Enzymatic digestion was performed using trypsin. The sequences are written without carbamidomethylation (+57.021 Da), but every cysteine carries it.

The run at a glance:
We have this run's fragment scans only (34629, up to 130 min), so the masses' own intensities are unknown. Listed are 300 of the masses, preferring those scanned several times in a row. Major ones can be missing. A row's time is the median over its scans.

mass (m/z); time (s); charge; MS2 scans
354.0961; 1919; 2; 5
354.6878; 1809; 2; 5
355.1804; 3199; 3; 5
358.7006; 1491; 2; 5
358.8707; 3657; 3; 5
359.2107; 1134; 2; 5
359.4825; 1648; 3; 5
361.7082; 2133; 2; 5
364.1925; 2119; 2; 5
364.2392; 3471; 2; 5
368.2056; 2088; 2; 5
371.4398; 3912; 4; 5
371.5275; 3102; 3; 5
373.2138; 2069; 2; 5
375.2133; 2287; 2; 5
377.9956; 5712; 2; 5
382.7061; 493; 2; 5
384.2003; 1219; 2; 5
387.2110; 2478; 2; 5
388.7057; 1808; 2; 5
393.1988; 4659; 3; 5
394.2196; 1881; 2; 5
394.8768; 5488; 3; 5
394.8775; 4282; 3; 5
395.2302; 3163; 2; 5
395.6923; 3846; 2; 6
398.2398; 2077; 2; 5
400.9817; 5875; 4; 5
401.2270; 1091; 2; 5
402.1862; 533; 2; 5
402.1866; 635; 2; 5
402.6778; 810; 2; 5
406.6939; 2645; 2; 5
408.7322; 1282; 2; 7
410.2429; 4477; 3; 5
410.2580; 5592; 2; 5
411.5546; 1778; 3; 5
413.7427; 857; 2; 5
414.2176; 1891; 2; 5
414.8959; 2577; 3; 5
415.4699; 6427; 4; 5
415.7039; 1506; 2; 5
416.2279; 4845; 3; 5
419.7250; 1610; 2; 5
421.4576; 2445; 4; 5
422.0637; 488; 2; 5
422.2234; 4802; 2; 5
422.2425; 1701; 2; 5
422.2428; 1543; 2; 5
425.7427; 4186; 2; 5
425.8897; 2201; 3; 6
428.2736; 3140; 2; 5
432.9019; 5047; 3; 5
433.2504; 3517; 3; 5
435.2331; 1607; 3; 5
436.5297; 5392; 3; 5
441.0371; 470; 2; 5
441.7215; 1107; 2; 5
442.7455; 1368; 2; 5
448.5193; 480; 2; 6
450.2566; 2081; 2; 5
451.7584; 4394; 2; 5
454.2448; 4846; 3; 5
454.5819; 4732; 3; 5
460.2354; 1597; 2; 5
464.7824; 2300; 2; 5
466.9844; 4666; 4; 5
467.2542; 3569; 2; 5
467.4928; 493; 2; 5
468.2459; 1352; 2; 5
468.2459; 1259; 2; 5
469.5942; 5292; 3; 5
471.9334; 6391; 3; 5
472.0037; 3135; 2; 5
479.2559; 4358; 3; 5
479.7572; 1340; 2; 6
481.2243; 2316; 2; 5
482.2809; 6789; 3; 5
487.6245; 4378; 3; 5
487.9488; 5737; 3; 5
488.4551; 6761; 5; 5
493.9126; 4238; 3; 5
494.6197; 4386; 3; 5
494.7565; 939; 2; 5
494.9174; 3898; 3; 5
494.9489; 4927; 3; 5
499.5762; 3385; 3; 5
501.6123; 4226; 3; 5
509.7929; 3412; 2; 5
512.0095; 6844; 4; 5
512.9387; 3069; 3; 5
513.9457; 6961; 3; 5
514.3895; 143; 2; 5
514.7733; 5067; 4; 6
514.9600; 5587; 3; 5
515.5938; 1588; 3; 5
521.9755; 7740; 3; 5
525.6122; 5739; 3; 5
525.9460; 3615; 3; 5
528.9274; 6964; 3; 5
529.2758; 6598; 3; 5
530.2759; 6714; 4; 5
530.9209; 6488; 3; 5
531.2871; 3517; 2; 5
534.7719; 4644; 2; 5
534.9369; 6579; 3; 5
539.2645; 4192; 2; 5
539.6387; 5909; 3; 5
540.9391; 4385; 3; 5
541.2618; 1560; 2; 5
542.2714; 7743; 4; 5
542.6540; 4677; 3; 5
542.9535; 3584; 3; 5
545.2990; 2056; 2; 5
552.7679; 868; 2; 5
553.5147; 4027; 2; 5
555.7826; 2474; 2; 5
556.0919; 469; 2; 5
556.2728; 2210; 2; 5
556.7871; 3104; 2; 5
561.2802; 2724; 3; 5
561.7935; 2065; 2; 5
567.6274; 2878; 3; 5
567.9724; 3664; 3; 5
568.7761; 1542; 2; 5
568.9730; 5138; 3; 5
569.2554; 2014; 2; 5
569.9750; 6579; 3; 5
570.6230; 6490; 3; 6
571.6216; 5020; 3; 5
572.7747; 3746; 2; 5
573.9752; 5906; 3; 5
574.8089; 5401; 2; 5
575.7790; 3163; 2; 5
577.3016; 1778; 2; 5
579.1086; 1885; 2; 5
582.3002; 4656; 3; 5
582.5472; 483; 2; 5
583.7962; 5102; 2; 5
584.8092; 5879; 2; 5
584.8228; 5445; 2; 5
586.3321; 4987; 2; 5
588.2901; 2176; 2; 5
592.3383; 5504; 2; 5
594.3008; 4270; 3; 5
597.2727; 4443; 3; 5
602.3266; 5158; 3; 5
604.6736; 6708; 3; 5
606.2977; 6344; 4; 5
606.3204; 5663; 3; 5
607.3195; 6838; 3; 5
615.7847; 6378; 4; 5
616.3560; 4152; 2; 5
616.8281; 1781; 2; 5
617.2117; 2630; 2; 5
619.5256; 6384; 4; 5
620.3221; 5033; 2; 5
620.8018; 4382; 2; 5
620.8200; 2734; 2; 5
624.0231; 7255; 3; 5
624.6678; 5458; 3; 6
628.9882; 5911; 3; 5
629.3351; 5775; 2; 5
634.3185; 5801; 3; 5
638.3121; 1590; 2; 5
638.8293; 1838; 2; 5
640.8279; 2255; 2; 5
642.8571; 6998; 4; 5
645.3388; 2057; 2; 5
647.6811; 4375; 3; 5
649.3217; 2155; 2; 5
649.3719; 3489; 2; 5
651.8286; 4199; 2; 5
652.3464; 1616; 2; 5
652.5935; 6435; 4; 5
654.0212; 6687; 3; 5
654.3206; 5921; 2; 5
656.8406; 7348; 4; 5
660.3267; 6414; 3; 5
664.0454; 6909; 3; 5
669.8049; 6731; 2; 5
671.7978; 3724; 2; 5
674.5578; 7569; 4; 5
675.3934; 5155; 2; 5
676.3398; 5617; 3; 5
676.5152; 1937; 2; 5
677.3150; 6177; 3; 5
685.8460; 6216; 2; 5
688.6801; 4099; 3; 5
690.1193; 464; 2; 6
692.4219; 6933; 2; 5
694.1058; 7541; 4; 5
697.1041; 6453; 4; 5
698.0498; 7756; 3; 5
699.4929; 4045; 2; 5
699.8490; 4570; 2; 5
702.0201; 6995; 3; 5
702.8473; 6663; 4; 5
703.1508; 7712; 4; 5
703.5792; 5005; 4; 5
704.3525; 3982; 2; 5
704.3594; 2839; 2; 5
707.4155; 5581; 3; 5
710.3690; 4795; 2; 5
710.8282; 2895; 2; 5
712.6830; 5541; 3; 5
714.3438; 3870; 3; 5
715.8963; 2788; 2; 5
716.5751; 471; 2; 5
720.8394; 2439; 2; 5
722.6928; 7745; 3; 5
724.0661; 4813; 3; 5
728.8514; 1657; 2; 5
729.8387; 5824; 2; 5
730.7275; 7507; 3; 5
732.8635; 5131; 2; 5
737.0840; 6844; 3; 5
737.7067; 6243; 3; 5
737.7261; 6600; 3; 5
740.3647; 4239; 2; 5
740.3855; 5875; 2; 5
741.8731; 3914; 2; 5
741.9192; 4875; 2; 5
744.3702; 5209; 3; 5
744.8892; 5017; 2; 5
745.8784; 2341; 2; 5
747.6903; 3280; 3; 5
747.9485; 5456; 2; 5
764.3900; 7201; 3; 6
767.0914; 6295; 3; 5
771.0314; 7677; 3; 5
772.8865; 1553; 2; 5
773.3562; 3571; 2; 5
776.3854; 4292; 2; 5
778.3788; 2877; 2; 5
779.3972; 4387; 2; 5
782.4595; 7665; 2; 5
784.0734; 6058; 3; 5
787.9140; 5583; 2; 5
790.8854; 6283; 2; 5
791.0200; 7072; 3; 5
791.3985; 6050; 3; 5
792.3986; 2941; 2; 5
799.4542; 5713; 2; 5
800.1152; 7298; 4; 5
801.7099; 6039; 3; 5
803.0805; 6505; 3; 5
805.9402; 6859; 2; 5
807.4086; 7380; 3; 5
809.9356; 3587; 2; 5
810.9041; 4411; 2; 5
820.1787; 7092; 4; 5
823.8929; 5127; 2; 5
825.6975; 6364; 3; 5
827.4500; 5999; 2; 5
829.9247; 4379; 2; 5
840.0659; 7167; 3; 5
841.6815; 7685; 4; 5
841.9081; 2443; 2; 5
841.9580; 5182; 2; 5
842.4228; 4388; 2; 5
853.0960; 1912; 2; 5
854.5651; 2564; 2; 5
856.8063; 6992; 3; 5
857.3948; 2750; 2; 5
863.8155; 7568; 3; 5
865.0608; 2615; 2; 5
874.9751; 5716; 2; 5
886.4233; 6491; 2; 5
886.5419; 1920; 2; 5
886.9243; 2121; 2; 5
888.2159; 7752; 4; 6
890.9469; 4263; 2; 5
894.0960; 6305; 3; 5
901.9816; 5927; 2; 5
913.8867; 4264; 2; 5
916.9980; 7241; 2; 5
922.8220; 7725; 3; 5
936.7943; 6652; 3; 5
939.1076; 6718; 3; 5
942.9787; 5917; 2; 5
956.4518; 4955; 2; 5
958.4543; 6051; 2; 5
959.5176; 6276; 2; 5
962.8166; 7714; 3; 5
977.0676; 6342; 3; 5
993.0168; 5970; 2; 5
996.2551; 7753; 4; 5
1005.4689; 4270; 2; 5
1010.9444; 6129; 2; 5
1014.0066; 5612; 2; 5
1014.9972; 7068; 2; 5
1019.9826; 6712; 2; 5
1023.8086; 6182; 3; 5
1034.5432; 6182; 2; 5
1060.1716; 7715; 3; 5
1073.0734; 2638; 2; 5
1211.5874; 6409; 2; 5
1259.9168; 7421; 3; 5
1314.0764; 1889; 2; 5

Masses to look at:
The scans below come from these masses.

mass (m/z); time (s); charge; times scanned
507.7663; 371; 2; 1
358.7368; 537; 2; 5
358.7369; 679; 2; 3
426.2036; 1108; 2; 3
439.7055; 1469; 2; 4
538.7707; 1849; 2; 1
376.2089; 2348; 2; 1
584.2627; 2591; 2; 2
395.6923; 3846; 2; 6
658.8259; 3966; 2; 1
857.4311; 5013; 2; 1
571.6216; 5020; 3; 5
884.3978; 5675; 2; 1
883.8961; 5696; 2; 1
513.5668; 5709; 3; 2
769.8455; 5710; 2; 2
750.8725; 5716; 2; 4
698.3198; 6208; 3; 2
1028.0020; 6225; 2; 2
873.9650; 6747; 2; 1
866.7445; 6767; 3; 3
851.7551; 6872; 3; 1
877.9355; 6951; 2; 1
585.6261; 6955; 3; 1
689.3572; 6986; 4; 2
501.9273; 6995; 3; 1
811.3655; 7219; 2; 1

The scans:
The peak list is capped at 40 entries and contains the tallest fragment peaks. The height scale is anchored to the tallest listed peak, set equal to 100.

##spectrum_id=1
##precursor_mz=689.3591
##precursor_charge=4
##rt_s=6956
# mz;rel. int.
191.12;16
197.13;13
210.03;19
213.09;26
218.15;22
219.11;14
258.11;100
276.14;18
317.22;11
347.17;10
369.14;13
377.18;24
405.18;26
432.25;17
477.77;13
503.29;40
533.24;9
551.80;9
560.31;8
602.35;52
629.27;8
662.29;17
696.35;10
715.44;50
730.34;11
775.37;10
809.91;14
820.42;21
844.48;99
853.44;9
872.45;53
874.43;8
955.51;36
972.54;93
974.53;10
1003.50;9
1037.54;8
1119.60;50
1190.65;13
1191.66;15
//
Marked peaks: y(8) at 872.45, y(12)++ at 696.35, y(14)++ at 809.91, y(23)+++ at 853.44, b(2) at 197.13, b(10) at 1037.54
Best match: VPVFIGHSEAVNIEFDKPITADEAR
Match confidence: 90%

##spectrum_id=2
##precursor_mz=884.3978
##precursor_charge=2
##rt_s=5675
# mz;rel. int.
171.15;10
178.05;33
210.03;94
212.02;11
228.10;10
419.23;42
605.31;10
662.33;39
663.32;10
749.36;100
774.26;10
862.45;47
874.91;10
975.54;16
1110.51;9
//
Marked peaks: y(6) at 662.33, y(7) at 749.36, y(8) at 862.45
Best match: TWADMWN[Deamidated]ISEFPGGR
Match confidence: 30%
Alternatives: TWADMWNISEFPGGR selected as M+1 (confidence 15%)
Deamidation and a 13C precursor both add about 1 Da.

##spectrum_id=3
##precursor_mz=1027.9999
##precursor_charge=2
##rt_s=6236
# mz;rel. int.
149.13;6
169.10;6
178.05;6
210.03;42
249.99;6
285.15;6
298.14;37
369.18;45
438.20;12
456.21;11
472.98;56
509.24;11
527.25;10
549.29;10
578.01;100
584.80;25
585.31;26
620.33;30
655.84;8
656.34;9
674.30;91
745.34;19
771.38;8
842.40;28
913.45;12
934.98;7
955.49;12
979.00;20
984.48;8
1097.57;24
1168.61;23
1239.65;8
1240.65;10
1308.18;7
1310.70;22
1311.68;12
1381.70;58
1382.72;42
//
Marked peaks: y(7) at 674.30, y(8) at 745.34, b(8) at 771.38, b(9) at 842.40, b(10) at 955.49, b(12) at 1097.57, b(12)++ at 549.29, b(13) at 1168.61, b(13)++ at 584.80, b(14) at 1239.65, b(14)++ at 620.33, b(15) at 1310.70, b(15)++ at 655.84, internal AP at 169.10, internal PAE at 298.14, internal APAE at 369.18, internal PAEAS at 456.21, internal PAEASA at 527.25, b(13)++ M+1 at 585.31, b(15)++ M+1 at 656.34, b(14) M+1 at 1240.65
Best match: KAQDDAAAAIAAAAAAPAEASAE
Match confidence: 90%

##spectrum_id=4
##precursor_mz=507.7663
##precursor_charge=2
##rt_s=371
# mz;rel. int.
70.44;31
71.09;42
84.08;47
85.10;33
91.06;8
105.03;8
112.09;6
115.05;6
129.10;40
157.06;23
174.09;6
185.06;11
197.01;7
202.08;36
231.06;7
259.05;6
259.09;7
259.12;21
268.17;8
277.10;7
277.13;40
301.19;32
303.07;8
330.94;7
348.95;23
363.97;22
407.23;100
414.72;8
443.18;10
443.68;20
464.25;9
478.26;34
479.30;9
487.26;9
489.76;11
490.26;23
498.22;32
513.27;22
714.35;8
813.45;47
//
Marked peaks: y(3) at 301.19, y(5) at 487.26, y(8) at 813.45, y(8)++ at 407.23, y(9)++ at 464.25, b(2) at 202.08, b(7) at 714.35, y(1)-H2O at 129.10, b(2)-NH3 at 185.06, a(2) at 174.09, internal PTKGE at 513.27, Imm-K-NH3 at 84.08
Best match: SNPTKGEPGK
Match confidence: 50%

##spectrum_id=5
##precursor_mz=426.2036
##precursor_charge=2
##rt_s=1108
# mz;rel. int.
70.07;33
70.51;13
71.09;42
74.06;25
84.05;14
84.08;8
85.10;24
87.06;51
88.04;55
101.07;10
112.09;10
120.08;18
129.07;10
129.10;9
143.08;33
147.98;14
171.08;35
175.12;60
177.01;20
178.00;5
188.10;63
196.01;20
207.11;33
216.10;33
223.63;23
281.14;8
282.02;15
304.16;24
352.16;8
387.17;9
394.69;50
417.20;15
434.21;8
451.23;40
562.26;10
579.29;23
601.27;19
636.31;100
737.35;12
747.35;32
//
Marked peaks: y(1) at 175.12, y(2) at 304.16, y(3) at 451.23, y(4) at 579.29, y(5) at 636.31, b(2) at 216.10, y(3)-NH3 at 434.21, y(4)-NH3 at 562.26, y(4)-H2O++ at 281.14, a(1) at 87.06, a(2) at 188.10, precursor-H2O++ at 417.20, Imm-T at 74.06, Imm-E-H2O at 84.05, Imm-Q at 101.07, Imm-R-NH3 at 112.09, Imm-F at 120.08
Best match: NTGQFER
Match confidence: 99%

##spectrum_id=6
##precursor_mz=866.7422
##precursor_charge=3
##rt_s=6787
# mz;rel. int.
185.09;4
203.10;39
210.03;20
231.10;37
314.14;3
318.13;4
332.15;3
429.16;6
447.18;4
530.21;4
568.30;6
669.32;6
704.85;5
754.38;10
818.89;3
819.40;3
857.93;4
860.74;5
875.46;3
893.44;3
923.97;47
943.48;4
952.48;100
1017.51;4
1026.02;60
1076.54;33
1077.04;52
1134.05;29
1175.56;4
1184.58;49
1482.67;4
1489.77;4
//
Marked peaks: y(9)++ at 568.30, y(11)++ at 669.32, y(12)++ at 704.85, y(13)++ at 754.38, y(14)++ at 818.89, y(15)++ at 875.46, y(16)++ at 923.97, y(17)++ at 952.48, y(18)++ at 1026.02, y(19)++ at 1076.54, y(20)++ at 1134.05, y(21)++ at 1184.58, b(2) at 231.10, b(3) at 332.15, b(4) at 447.18, y(17)-H2O++ at 943.48, y(18)-NH3++ at 1017.51, y(21)-H2O++ at 1175.56, b(3)-H2O at 314.14, b(4)-H2O at 429.16, b(5)-H2O at 530.21, a(2) at 203.10, precursor-H2O+++ at 860.74, internal TDT at 318.13, y(19)++ M+1 at 1077.04
Best match: TETDTFGPIEVASDRYWGAQAQR
Match confidence: 99%

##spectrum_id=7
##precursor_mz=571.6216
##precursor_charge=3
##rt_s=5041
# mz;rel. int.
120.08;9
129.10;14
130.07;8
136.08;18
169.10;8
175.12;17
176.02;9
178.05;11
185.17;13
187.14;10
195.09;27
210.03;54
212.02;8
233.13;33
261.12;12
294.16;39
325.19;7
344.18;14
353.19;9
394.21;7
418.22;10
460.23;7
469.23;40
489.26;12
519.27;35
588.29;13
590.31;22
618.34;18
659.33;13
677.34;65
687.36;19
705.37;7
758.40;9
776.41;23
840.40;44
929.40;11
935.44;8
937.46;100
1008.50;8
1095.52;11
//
Marked peaks: y(1) at 175.12, y(3) at 418.22, y(4) at 489.26, y(5) at 590.31, y(6) at 677.34, y(7) at 840.40, y(8) at 937.46, y(8)++ at 469.23, y(9) at 1008.50, y(10) at 1095.52, b(2) at 195.09, b(3) at 294.16, b(6) at 519.27, b(7) at 618.34, b(8) at 705.37, b(8)++ at 353.19, b(9) at 776.41, y(6)-H2O at 659.33, y(8)-H2O++ at 460.23, b(8)-H2O at 687.36, b(8)-H2O++ at 344.18, b(9)-H2O at 758.40, internal AP at 169.10, internal PY-CO at 233.13, internal PY at 261.12, internal VPGA at 325.19, Imm-Y at 136.08
Best match: GHVPGAVSAPYSTAGWR
Match confidence: 99%

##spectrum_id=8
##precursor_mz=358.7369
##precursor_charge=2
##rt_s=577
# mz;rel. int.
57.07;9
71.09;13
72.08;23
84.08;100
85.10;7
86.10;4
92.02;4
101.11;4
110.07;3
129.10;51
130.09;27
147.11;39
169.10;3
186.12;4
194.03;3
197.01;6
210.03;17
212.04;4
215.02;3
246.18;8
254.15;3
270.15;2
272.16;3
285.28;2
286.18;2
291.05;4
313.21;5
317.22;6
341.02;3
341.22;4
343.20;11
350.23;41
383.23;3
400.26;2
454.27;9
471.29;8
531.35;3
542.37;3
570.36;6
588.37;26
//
Marked peaks: y(1) at 147.11, y(2) at 246.18, y(3) at 317.22, y(5) at 531.35, y(6) at 588.37, b(2) at 186.12, b(4) at 400.26, b(5) at 471.29, b(6) at 570.36, y(1)-H2O at 129.10, y(1)-NH3 at 130.09, y(6)-NH3++ at 286.18, b(2)-NH3 at 169.10, b(3)-NH3 at 270.15, b(4)-NH3 at 383.23, b(5)-NH3 at 454.27, a(1) at 101.11, a(6) at 542.37, precursor-NH3++ at 350.23, internal GTI-H2O at 254.15, internal GTI at 272.16, internal GTIA at 343.20, Imm-V at 72.08, Imm-K-NH3 at 84.08, Imm-L/I at 86.10
Best match: KGTIAVK
Match confidence: 99%

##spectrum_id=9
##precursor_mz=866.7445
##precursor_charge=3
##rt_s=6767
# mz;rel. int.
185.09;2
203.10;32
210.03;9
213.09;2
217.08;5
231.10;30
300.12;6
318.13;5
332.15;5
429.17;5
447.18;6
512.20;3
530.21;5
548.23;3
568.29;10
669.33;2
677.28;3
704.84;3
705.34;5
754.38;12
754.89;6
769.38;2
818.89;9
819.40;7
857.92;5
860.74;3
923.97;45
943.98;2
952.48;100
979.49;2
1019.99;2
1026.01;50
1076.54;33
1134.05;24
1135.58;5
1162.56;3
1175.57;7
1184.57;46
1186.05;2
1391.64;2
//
Same precursor as scan 6 and at about the same time. Shared peaks include that scan's y(13)++, y(14)++, y(16)++, y(17)++, y(18)++, y(19)++, y(20)++ and y(21)++.
Marked peaks: y(8) at 979.49, y(9) at 1135.58, y(9)++ at 568.29, y(11)++ at 669.33, y(12)++ at 704.84, y(13)++ at 754.38, y(14)++ at 818.89, y(16)++ at 923.97, y(17)++ at 952.48, y(18)++ at 1026.01, y(19)++ at 1076.54, y(20)++ at 1134.05, y(21)++ at 1184.57, b(2) at 231.10, b(3) at 332.15, b(4) at 447.18, b(5) at 548.23, y(12)-NH3 at 1391.64, y(21)-H2O++ at 1175.57, b(2)-H2O at 213.09, b(4)-H2O at 429.17, b(5)-H2O at 530.21, b(6)-H2O at 677.28, a(2) at 203.10, precursor-H2O+++ at 860.74, internal TD at 217.08, internal TDT-H2O at 300.12, internal TDT at 318.13
Best match: TETDTFGPIEVASDRYWGAQAQR
Match confidence: 99%

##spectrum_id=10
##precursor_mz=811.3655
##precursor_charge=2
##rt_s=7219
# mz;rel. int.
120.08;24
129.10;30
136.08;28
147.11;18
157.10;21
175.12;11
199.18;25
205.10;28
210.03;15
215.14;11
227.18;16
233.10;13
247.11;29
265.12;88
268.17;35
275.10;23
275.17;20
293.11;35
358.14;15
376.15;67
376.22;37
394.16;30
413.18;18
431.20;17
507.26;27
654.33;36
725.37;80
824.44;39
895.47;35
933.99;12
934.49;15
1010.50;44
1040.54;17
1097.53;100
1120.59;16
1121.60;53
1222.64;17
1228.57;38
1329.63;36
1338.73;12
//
Marked peaks: y(1) at 147.11, y(3) at 275.17, y(4) at 376.22, y(5) at 507.26, y(6) at 654.33, y(7) at 725.37, y(8) at 824.44, y(9) at 895.47, y(10) at 1010.50, y(11) at 1097.53, y(12) at 1228.57, y(13) at 1329.63, b(2) at 293.11, b(3) at 394.16, y(1)-H2O at 129.10, b(2)-H2O at 275.10, b(3)-H2O at 376.15, a(2) at 265.12, internal TM-CO at 205.10, internal TM at 233.10, Imm-F at 120.08, Imm-Y at 136.08
Best match: EYTMSDAVAFMTGAK
Match confidence: 99%

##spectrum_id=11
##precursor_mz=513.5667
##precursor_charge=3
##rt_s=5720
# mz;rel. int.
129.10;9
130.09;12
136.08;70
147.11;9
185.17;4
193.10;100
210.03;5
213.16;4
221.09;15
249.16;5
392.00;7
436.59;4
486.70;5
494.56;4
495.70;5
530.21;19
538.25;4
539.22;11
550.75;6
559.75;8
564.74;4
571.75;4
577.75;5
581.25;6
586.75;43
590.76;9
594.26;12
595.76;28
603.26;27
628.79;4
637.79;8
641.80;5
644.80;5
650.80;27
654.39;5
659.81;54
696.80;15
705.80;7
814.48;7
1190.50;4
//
Marked peaks: y(1) at 147.11, y(9)++ at 559.75, y(10)++ at 603.26, y(11)++ at 659.81, y(12)+++ at 494.56, b(2) at 221.09, y(1)-H2O at 129.10, y(1)-NH3 at 130.09, y(10)-H2O++ at 594.26, y(11)-H2O++ at 650.80, a(2) at 193.10, Imm-Y at 136.08
Best match: GYLSPYFVTNPDK, carrying a calcium ion in place of two protons (+37.947 Da) at an undetermined site
Match confidence: 35%

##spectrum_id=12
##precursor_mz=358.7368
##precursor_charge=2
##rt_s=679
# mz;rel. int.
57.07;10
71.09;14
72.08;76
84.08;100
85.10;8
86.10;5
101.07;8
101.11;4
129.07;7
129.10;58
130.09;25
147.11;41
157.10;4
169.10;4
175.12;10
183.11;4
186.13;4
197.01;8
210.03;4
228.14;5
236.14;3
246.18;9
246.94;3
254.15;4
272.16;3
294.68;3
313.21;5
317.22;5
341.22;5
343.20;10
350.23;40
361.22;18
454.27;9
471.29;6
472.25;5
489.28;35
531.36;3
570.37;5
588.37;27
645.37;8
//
Same precursor as scan 8, but 2 min later. The peaks in common include that scan's b(2), b(5), b(6), y(1), y(2), y(3), y(5) and y(6).
Marked peaks: y(1) at 147.11, y(2) at 246.18, y(3) at 317.22, y(5) at 531.36, y(6) at 588.37, b(2) at 186.13, b(5) at 471.29, b(6) at 570.37, y(1)-H2O at 129.10, y(1)-NH3 at 130.09, b(2)-NH3 at 169.10, b(5)-NH3 at 454.27, a(1) at 101.11, precursor-NH3++ at 350.23, internal GTI-H2O at 254.15, internal GTI at 272.16, internal GTIA at 343.20, Imm-V at 72.08, Imm-K-NH3 at 84.08, Imm-L/I at 86.10
Best match: KGTIAVK
Match confidence: 99%

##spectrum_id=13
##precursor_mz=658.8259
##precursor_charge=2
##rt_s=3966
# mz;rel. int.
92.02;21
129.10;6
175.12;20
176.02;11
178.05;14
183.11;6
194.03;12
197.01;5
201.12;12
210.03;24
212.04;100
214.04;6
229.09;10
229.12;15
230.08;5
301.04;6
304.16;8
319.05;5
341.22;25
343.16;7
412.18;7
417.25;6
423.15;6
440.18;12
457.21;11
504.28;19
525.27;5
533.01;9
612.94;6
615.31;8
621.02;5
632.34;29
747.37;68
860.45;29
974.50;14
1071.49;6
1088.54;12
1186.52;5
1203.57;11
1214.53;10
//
Marked peaks: y(1) at 175.12, y(2) at 304.16, y(3) at 417.25, y(4) at 504.28, y(5) at 632.34, y(6) at 747.37, y(7) at 860.45, y(8) at 974.50, y(9) at 1088.54, y(10) at 1203.57, b(2) at 229.12, b(3) at 343.16, b(4) at 457.21, y(5)-NH3 at 615.31, b(4)-NH3 at 440.18, a(2) at 201.12, internal NN at 229.09, internal DN at 230.08
Best match: LDNNLDQSLER
Match confidence: 99%

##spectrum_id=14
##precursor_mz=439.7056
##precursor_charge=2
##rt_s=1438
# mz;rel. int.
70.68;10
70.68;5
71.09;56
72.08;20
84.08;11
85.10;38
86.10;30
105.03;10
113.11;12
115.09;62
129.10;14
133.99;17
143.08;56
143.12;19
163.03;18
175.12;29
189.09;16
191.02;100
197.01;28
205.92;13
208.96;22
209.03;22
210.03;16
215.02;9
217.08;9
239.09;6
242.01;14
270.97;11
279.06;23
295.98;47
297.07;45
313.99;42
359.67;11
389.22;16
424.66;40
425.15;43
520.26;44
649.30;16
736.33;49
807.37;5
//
Marked peaks: y(1) at 175.12, y(3) at 389.22, y(4) at 520.26, y(5) at 649.30, y(6) at 736.33, y(7) at 807.37, b(2) at 143.08, y(6)-H2O++ at 359.67, a(2) at 115.09, Imm-V at 72.08
Best match: AASEMVDR
Match confidence: 99%

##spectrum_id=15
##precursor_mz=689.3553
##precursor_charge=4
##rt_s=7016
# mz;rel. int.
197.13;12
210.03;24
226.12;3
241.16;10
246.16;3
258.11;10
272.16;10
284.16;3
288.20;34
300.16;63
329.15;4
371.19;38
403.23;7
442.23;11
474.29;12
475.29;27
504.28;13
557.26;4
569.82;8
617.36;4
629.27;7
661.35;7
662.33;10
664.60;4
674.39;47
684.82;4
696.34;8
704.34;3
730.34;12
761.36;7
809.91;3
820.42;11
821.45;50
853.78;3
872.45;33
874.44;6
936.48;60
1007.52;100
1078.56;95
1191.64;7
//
Same precursor as scan 1. Shared peaks include scan 1's b(2), y(8), y(12)++ and y(14)++.
Marked peaks: y(2) at 246.16, y(8) at 872.45, y(12)++ at 696.34, y(14)++ at 809.91, b(2) at 197.13
Best match: VPVFIGHSEAVNIEFDKPITADEAR
Match confidence: 90%

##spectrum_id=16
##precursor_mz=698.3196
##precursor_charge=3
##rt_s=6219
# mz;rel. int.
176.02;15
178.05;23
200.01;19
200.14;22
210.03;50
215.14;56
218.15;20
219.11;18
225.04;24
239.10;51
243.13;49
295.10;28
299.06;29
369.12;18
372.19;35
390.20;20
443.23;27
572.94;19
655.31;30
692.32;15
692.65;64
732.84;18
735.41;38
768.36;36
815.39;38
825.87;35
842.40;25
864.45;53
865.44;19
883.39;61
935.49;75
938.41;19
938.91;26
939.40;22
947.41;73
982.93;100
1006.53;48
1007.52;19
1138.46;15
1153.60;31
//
Marked peaks: none
Best match: no reliable match

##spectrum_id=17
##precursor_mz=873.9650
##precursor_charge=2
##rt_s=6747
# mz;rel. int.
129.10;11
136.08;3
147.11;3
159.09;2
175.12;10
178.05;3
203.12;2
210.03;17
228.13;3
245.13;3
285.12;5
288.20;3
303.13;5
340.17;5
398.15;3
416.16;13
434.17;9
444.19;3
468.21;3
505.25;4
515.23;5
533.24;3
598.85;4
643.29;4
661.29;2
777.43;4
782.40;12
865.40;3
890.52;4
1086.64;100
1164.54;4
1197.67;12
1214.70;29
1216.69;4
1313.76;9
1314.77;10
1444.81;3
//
Marked peaks: y(1) at 175.12, y(2) at 288.20, y(6) at 777.43, y(7) at 890.52, y(9) at 1086.64, y(10) at 1214.70, y(11) at 1313.76, y(12) at 1444.81, b(4) at 303.13, b(5) at 434.17, b(6) at 533.24, b(7) at 661.29, y(10)-NH3 at 1197.67, y(10)-H2O++ at 598.85, b(4)-H2O at 285.12, b(5)-H2O at 416.16, b(6)-H2O at 515.23, b(7)-H2O at 643.29, a(6) at 505.25, internal VQ at 228.13, y(11) M+1 at 1314.77
Best match: ASGSMVQPVINEVFLR
Match confidence: 99%

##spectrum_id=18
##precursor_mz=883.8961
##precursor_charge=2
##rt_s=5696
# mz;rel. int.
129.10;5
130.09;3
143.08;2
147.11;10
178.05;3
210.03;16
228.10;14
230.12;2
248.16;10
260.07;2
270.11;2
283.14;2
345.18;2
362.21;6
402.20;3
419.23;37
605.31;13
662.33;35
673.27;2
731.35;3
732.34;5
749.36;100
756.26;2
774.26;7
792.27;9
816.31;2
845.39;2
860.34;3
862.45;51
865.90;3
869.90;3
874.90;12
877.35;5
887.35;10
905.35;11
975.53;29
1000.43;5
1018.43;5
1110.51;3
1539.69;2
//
Marked peaks: none
Best match: unassigned

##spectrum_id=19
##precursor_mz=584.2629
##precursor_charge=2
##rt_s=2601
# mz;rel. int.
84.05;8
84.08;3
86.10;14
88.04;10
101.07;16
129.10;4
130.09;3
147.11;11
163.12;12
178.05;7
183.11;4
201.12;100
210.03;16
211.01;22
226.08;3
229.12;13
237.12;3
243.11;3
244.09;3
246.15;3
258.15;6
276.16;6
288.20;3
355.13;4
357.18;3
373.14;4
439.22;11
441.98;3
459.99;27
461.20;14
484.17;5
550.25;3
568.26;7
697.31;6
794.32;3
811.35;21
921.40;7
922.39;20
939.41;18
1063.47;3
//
Marked peaks: y(1) at 147.11, y(2) at 276.16, y(3) at 439.22, y(4) at 568.26, y(5) at 697.31, y(6) at 811.35, y(7) at 939.41, b(2) at 229.12, b(3) at 357.18, y(1)-H2O at 129.10, y(1)-NH3 at 130.09, y(2)-H2O at 258.15, y(4)-H2O at 550.25, y(6)-NH3 at 794.32, y(7)-H2O at 921.40, y(7)-NH3 at 922.39, y(7)-H2O++ at 461.20, a(1) at 88.04, a(2) at 201.12, internal NE-H2O at 226.08, internal QN at 243.11, internal NE at 244.09, internal NEE-H2O at 355.13, internal NEE at 373.14, Imm-E-H2O at 84.05, Imm-K-NH3 at 84.08, Imm-L/I at 86.10, Imm-Q at 101.07
Best match: DIQNEEYEK
Match confidence: 99%

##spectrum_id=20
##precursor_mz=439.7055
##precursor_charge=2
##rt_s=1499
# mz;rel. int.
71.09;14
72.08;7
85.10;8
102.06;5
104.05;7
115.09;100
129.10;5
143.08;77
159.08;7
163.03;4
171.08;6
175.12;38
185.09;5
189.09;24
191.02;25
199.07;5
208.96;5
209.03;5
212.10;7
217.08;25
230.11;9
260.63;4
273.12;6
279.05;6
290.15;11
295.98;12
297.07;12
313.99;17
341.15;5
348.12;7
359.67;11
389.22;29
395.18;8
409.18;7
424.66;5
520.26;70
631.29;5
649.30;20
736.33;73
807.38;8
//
The same precursor as scan 14. Shared peaks include that scan's b(2), y(1), y(3), y(4), y(5), y(6) and y(7).
Marked peaks: y(1) at 175.12, y(2) at 290.15, y(3) at 389.22, y(4) at 520.26, y(4)++ at 260.63, y(5) at 649.30, y(6) at 736.33, y(7) at 807.38, b(2) at 143.08, b(3) at 230.11, y(2)-NH3 at 273.12, y(5)-H2O at 631.29, y(6)-H2O++ at 359.67, y(7)-H2O++ at 395.18, b(3)-H2O at 212.10, b(4)-H2O at 341.15, a(2) at 115.09, internal AS at 159.08, internal SE-CO at 189.09, internal SE-H2O at 199.07, internal SE at 217.08, internal SEM at 348.12, Imm-V at 72.08, Imm-E at 102.06, Imm-M at 104.05
Best match: AASEMVDR
Match confidence: 99%

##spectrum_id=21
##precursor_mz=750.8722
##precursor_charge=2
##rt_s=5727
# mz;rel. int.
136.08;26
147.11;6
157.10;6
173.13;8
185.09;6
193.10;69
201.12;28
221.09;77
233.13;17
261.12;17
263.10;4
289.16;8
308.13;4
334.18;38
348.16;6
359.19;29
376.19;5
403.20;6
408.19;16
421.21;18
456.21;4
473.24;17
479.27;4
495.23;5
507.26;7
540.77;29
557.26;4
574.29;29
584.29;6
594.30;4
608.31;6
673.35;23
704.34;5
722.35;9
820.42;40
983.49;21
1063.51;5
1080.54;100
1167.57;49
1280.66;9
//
Marked peaks: y(1) at 147.11, y(3) at 359.19, y(4) at 473.24, y(5) at 574.29, y(6) at 673.35, y(7) at 820.42, y(8) at 983.49, y(9) at 1080.54, y(9)++ at 540.77, y(10) at 1167.57, y(10)++ at 584.29, y(11) at 1280.66, b(2) at 221.09, b(3) at 334.18, b(4) at 421.21, y(4)-NH3 at 456.21, y(5)-NH3 at 557.26, y(9)-NH3 at 1063.51, b(4)-H2O at 403.20, a(2) at 193.10, internal SP-CO at 157.10, internal LS-CO at 173.13, internal SP at 185.09, internal LS at 201.12, internal PY-CO at 233.13, internal PY at 261.12, internal SPY at 348.16, internal PYF at 408.19, internal SPYF at 495.23, internal PYFV at 507.26, internal PYFVT at 608.31, internal PYFVTN at 722.35, Imm-Y at 136.08
Best match: GYLSPYFVTNPDK
Match confidence: 99%

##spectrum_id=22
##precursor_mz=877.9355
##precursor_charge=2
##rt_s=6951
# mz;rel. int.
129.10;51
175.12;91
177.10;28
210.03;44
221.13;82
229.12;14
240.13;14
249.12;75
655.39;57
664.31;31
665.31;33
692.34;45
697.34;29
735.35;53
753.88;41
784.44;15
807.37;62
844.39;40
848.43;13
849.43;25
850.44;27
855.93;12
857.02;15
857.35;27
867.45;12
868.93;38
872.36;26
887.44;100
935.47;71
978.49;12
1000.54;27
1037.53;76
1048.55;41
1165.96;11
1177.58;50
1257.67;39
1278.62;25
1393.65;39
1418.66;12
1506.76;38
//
Marked peaks: y(1) at 175.12, y(6) at 692.34, y(7) at 807.37, y(8) at 935.47, y(9) at 1048.55, y(10) at 1177.58, y(11) at 1278.62, y(12) at 1393.65, y(12)++ at 697.34, y(13) at 1506.76, y(13)++ at 753.88, b(2) at 249.12, a(2) at 221.13, precursor-H2O++ at 868.93, internal LD at 229.12
Best match: TFLDTEIKDMSALDR
Match confidence: 99%

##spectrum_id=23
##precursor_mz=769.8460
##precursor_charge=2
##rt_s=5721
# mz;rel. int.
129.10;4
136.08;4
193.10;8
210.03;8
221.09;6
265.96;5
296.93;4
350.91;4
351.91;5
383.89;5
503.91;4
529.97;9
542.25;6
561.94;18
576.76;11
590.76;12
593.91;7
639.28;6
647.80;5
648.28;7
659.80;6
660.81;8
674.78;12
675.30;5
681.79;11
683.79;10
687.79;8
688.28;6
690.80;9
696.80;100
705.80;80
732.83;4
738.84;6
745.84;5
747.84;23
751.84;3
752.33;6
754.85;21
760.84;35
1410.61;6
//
Marked peaks: none
Best match: not identified

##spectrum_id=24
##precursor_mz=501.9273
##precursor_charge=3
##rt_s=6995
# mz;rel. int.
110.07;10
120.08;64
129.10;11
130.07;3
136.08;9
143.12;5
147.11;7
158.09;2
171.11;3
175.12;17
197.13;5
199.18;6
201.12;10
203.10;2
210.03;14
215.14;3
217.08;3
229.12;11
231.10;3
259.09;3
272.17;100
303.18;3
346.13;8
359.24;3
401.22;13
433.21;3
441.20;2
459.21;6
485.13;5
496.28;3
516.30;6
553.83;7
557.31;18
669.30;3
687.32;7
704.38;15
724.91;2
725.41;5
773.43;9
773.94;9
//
Marked peaks: y(1) at 175.12, y(2) at 272.17, y(5) at 557.31, y(6) at 704.38, b(2) at 229.12, b(6) at 687.32, y(1)-NH3 at 158.09, b(6)-H2O at 669.30, a(2) at 201.12, internal GL-CO at 143.12, internal GL at 171.11, internal SE at 217.08, internal EE-CO at 231.10, internal EE at 259.09, internal SEE at 346.13, internal FGLD at 433.21, internal ELSE at 459.21, Imm-F at 120.08
Best match: VELSEEIFGLDPR
Match confidence: 85%

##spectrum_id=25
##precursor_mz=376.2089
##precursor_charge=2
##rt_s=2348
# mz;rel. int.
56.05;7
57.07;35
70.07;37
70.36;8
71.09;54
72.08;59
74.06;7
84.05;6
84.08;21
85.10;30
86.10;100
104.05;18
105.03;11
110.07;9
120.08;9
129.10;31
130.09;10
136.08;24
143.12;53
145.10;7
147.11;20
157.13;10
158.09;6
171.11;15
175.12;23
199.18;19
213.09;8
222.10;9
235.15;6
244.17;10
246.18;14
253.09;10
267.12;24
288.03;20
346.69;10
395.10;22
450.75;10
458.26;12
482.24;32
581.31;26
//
Marked peaks: y(1) at 175.12, y(4) at 482.24, y(5) at 581.31, b(2) at 171.11, y(1)-NH3 at 158.09, a(2) at 143.12, Imm-V at 72.08, Imm-L/I at 86.10, Imm-Y at 136.08
Best match: GIVGYSR
Match confidence: 35%

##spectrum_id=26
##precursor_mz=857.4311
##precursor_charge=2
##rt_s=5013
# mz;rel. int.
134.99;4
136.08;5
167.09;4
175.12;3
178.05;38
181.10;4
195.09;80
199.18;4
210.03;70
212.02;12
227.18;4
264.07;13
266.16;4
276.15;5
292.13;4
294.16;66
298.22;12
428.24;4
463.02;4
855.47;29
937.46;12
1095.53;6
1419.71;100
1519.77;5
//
Marked peaks: y(1) at 175.12, y(8) at 937.46, y(10) at 1095.53, y(14) at 1419.71, b(2) at 195.09, b(3) at 294.16, b(3)-H2O at 276.15, a(2) at 167.09, a(3) at 266.16, Imm-Y at 136.08
Best match: GHVPGAVSAPYSTAGWR selected as M+1
Match confidence: 90%

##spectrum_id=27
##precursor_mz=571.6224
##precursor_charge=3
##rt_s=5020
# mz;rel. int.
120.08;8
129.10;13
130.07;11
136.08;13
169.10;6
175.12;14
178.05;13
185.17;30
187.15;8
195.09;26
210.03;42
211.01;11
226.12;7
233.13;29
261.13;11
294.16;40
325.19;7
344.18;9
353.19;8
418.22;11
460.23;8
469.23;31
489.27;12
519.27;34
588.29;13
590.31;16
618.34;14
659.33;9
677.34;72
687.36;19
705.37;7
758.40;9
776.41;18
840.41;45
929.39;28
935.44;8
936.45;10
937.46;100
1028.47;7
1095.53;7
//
Same precursor as scan 7 and at about the same time. The peaks in common include that scan's y(1), y(3), y(5), y(6), y(7), y(8), y(8)++ and y(10).
Marked peaks: y(1) at 175.12, y(3) at 418.22, y(5) at 590.31, y(6) at 677.34, y(7) at 840.41, y(8) at 937.46, y(8)++ at 469.23, y(10) at 1095.53, b(2) at 195.09, b(3) at 294.16, b(6) at 519.27, b(7) at 618.34, b(8) at 705.37, b(8)++ at 353.19, b(9) at 776.41, y(6)-H2O at 659.33, y(8)-H2O++ at 460.23, b(8)-H2O at 687.36, b(8)-H2O++ at 344.18, b(9)-H2O at 758.40, internal AP at 169.10, internal PGA at 226.12, internal PY-CO at 233.13, internal PY at 261.13, internal VPGA at 325.19, Imm-Y at 136.08
Best match: GHVPGAVSAPYSTAGWR
Match confidence: 99%

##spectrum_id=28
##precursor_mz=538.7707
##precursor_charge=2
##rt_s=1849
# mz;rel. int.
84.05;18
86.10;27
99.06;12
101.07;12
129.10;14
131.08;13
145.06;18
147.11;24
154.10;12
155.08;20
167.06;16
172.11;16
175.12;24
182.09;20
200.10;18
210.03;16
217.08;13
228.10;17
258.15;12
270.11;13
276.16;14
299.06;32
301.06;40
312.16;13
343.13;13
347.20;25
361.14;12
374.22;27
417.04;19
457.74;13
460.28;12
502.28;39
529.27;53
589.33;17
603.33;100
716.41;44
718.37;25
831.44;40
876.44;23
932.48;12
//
Marked peaks: y(1) at 175.12, y(3) at 374.22, y(4) at 502.28, y(5) at 603.33, y(6) at 716.41, y(7) at 831.44, y(8) at 932.48, b(2) at 145.06, b(4) at 361.14, y(8)-H2O++ at 457.74, b(3)-H2O at 228.10, b(4)-H2O at 343.13, internal TD at 217.08, Imm-Q-NH3 at 84.05, Imm-L/I at 86.10, Imm-Q at 101.07
Best match: GSTDLTQAQR
Match confidence: 99%
Probably co-isolated: QASAEEIAEK [z=2] - y(1) at 147.11, b(2) at 200.10, y(2) at 276.16, y(3) at 347.20, y(4) at 460.28, y(5) at 589.33, y(6) at 718.37, y(8) at 876.44

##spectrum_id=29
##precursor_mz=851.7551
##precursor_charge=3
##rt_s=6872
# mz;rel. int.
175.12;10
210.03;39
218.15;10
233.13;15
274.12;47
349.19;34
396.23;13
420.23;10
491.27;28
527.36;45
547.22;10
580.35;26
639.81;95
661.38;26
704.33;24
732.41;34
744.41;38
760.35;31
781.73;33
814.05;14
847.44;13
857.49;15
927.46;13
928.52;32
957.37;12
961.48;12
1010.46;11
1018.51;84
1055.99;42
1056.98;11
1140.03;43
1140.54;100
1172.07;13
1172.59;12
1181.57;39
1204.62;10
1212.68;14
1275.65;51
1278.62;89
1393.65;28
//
Marked peaks: y(2) at 218.15, y(4) at 420.23, y(5) at 491.27, y(9) at 847.44, y(10) at 961.48, y(11) at 1018.51, y(12) at 1181.57, y(13) at 1278.62, y(13)++ at 639.81, y(14) at 1393.65, b(3) at 349.19, b(8) at 744.41, b(9) at 857.49, b(10) at 928.52, b(13) at 1275.65, internal AAM at 274.12, internal PGAAV at 396.23
Best match: GYKPGAAVLATMDPYGNEAGVAAMAK
Match confidence: 99%

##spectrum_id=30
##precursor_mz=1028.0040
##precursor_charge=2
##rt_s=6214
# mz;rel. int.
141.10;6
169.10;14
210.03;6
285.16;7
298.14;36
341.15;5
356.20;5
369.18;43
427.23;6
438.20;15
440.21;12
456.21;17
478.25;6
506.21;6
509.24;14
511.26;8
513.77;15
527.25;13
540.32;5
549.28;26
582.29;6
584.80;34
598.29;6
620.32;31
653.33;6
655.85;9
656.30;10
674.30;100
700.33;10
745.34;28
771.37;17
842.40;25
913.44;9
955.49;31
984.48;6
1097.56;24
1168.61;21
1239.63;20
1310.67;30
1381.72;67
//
The same precursor as scan 3 and at about the same time. Recurring here: scan 3's b(13), b(13)++, b(14), b(14)++, b(15), b(15)++, y(7) and y(8).
Marked peaks: y(5) at 506.21, y(7) at 674.30, y(8) at 745.34, b(7) at 700.33, b(8) at 771.37, b(9) at 842.40, b(10) at 955.49, b(11)++ at 513.77, b(12) at 1097.56, b(12)++ at 549.28, b(13) at 1168.61, b(13)++ at 584.80, b(14) at 1239.63, b(14)++ at 620.32, b(15) at 1310.67, b(15)++ at 655.85, b(16) at 1381.72, y(7)-H2O at 656.30, internal AP-CO at 141.10, internal AP at 169.10, internal AAAA at 285.16, internal PAE at 298.14, internal APAE at 369.18, internal PAEAS at 456.21, internal PAEASA at 527.25
Best match: KAQDDAAAAIAAAAAAPAEASAE
Match confidence: 99%

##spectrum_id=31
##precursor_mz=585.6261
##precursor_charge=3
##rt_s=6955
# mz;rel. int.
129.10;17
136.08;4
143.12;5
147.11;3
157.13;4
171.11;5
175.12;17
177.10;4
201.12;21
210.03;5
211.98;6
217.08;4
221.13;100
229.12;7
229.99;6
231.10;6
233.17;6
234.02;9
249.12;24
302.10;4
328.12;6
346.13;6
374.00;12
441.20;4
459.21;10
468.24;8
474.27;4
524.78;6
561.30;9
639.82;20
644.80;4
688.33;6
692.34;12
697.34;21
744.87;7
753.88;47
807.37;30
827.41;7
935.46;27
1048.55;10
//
Same neutral mass as scan 22, at another charge and at about the same time. The peaks in common include that scan's b(2), y(1), y(6), y(7), y(8), y(9), y(12)++ and y(13)++.
Marked peaks: y(1) at 175.12, y(4) at 474.27, y(5) at 561.30, y(6) at 692.34, y(7) at 807.37, y(8) at 935.46, y(8)++ at 468.24, y(9) at 1048.55, y(9)++ at 524.78, y(11)++ at 639.82, y(12)++ at 697.34, y(13)++ at 753.88, y(14)++ at 827.41, b(2) at 249.12, y(12)-H2O++ at 688.33, y(13)-H2O++ at 744.87, a(2) at 221.13, internal LD-CO at 201.12, internal DT at 217.08, internal LD at 229.12, internal TE at 231.10, internal DTE-H2O at 328.12, internal DTE at 346.13, internal LDTE at 459.21
Best match: TFLDTEIKDMSALDR
Match confidence: 99%

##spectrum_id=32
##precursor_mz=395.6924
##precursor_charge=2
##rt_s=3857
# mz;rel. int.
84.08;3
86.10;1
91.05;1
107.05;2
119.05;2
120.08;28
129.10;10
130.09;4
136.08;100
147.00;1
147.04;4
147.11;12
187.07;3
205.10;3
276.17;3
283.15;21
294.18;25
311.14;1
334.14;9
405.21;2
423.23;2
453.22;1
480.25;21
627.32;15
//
Marked peaks: none
Best match: none found

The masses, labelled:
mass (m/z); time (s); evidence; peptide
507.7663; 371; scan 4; SNPTKGEPGK (uncertain)
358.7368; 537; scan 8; KGTIAVK
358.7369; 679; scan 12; KGTIAVK
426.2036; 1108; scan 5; NTGQFER
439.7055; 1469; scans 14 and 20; AASEMVDR
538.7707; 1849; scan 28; GSTDLTQAQR
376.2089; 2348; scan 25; GIVGYSR (only a guess)
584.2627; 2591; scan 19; DIQNEEYEK
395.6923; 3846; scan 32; no label
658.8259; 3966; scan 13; LDNNLDQSLER
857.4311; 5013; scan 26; GHVPGAVSAPYSTAGWR selected as M+1
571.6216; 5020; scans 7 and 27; GHVPGAVSAPYSTAGWR
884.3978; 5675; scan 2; TWADMWN[Deamidated]ISEFPGGR (only a guess)
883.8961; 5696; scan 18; no label
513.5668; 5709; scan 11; GYLSPYFVTNPDK, carrying a calcium ion in place of two protons (+37.947 Da) at an undetermined site (only a guess)
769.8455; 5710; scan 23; no label
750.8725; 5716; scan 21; GYLSPYFVTNPDK
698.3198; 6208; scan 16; no label
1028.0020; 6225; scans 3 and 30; KAQDDAAAAIAAAAAAPAEASAE
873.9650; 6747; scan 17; ASGSMVQPVINEVFLR
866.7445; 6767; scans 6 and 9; TETDTFGPIEVASDRYWGAQAQR
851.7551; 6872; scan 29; GYKPGAAVLATMDPYGNEAGVAAMAK
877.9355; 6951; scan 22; TFLDTEIKDMSALDR
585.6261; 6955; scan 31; TFLDTEIKDMSALDR
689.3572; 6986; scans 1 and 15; VPVFIGHSEAVNIEFDKPITADEAR
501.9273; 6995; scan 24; VELSEEIFGLDPR
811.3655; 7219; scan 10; EYTMSDAVAFMTGAK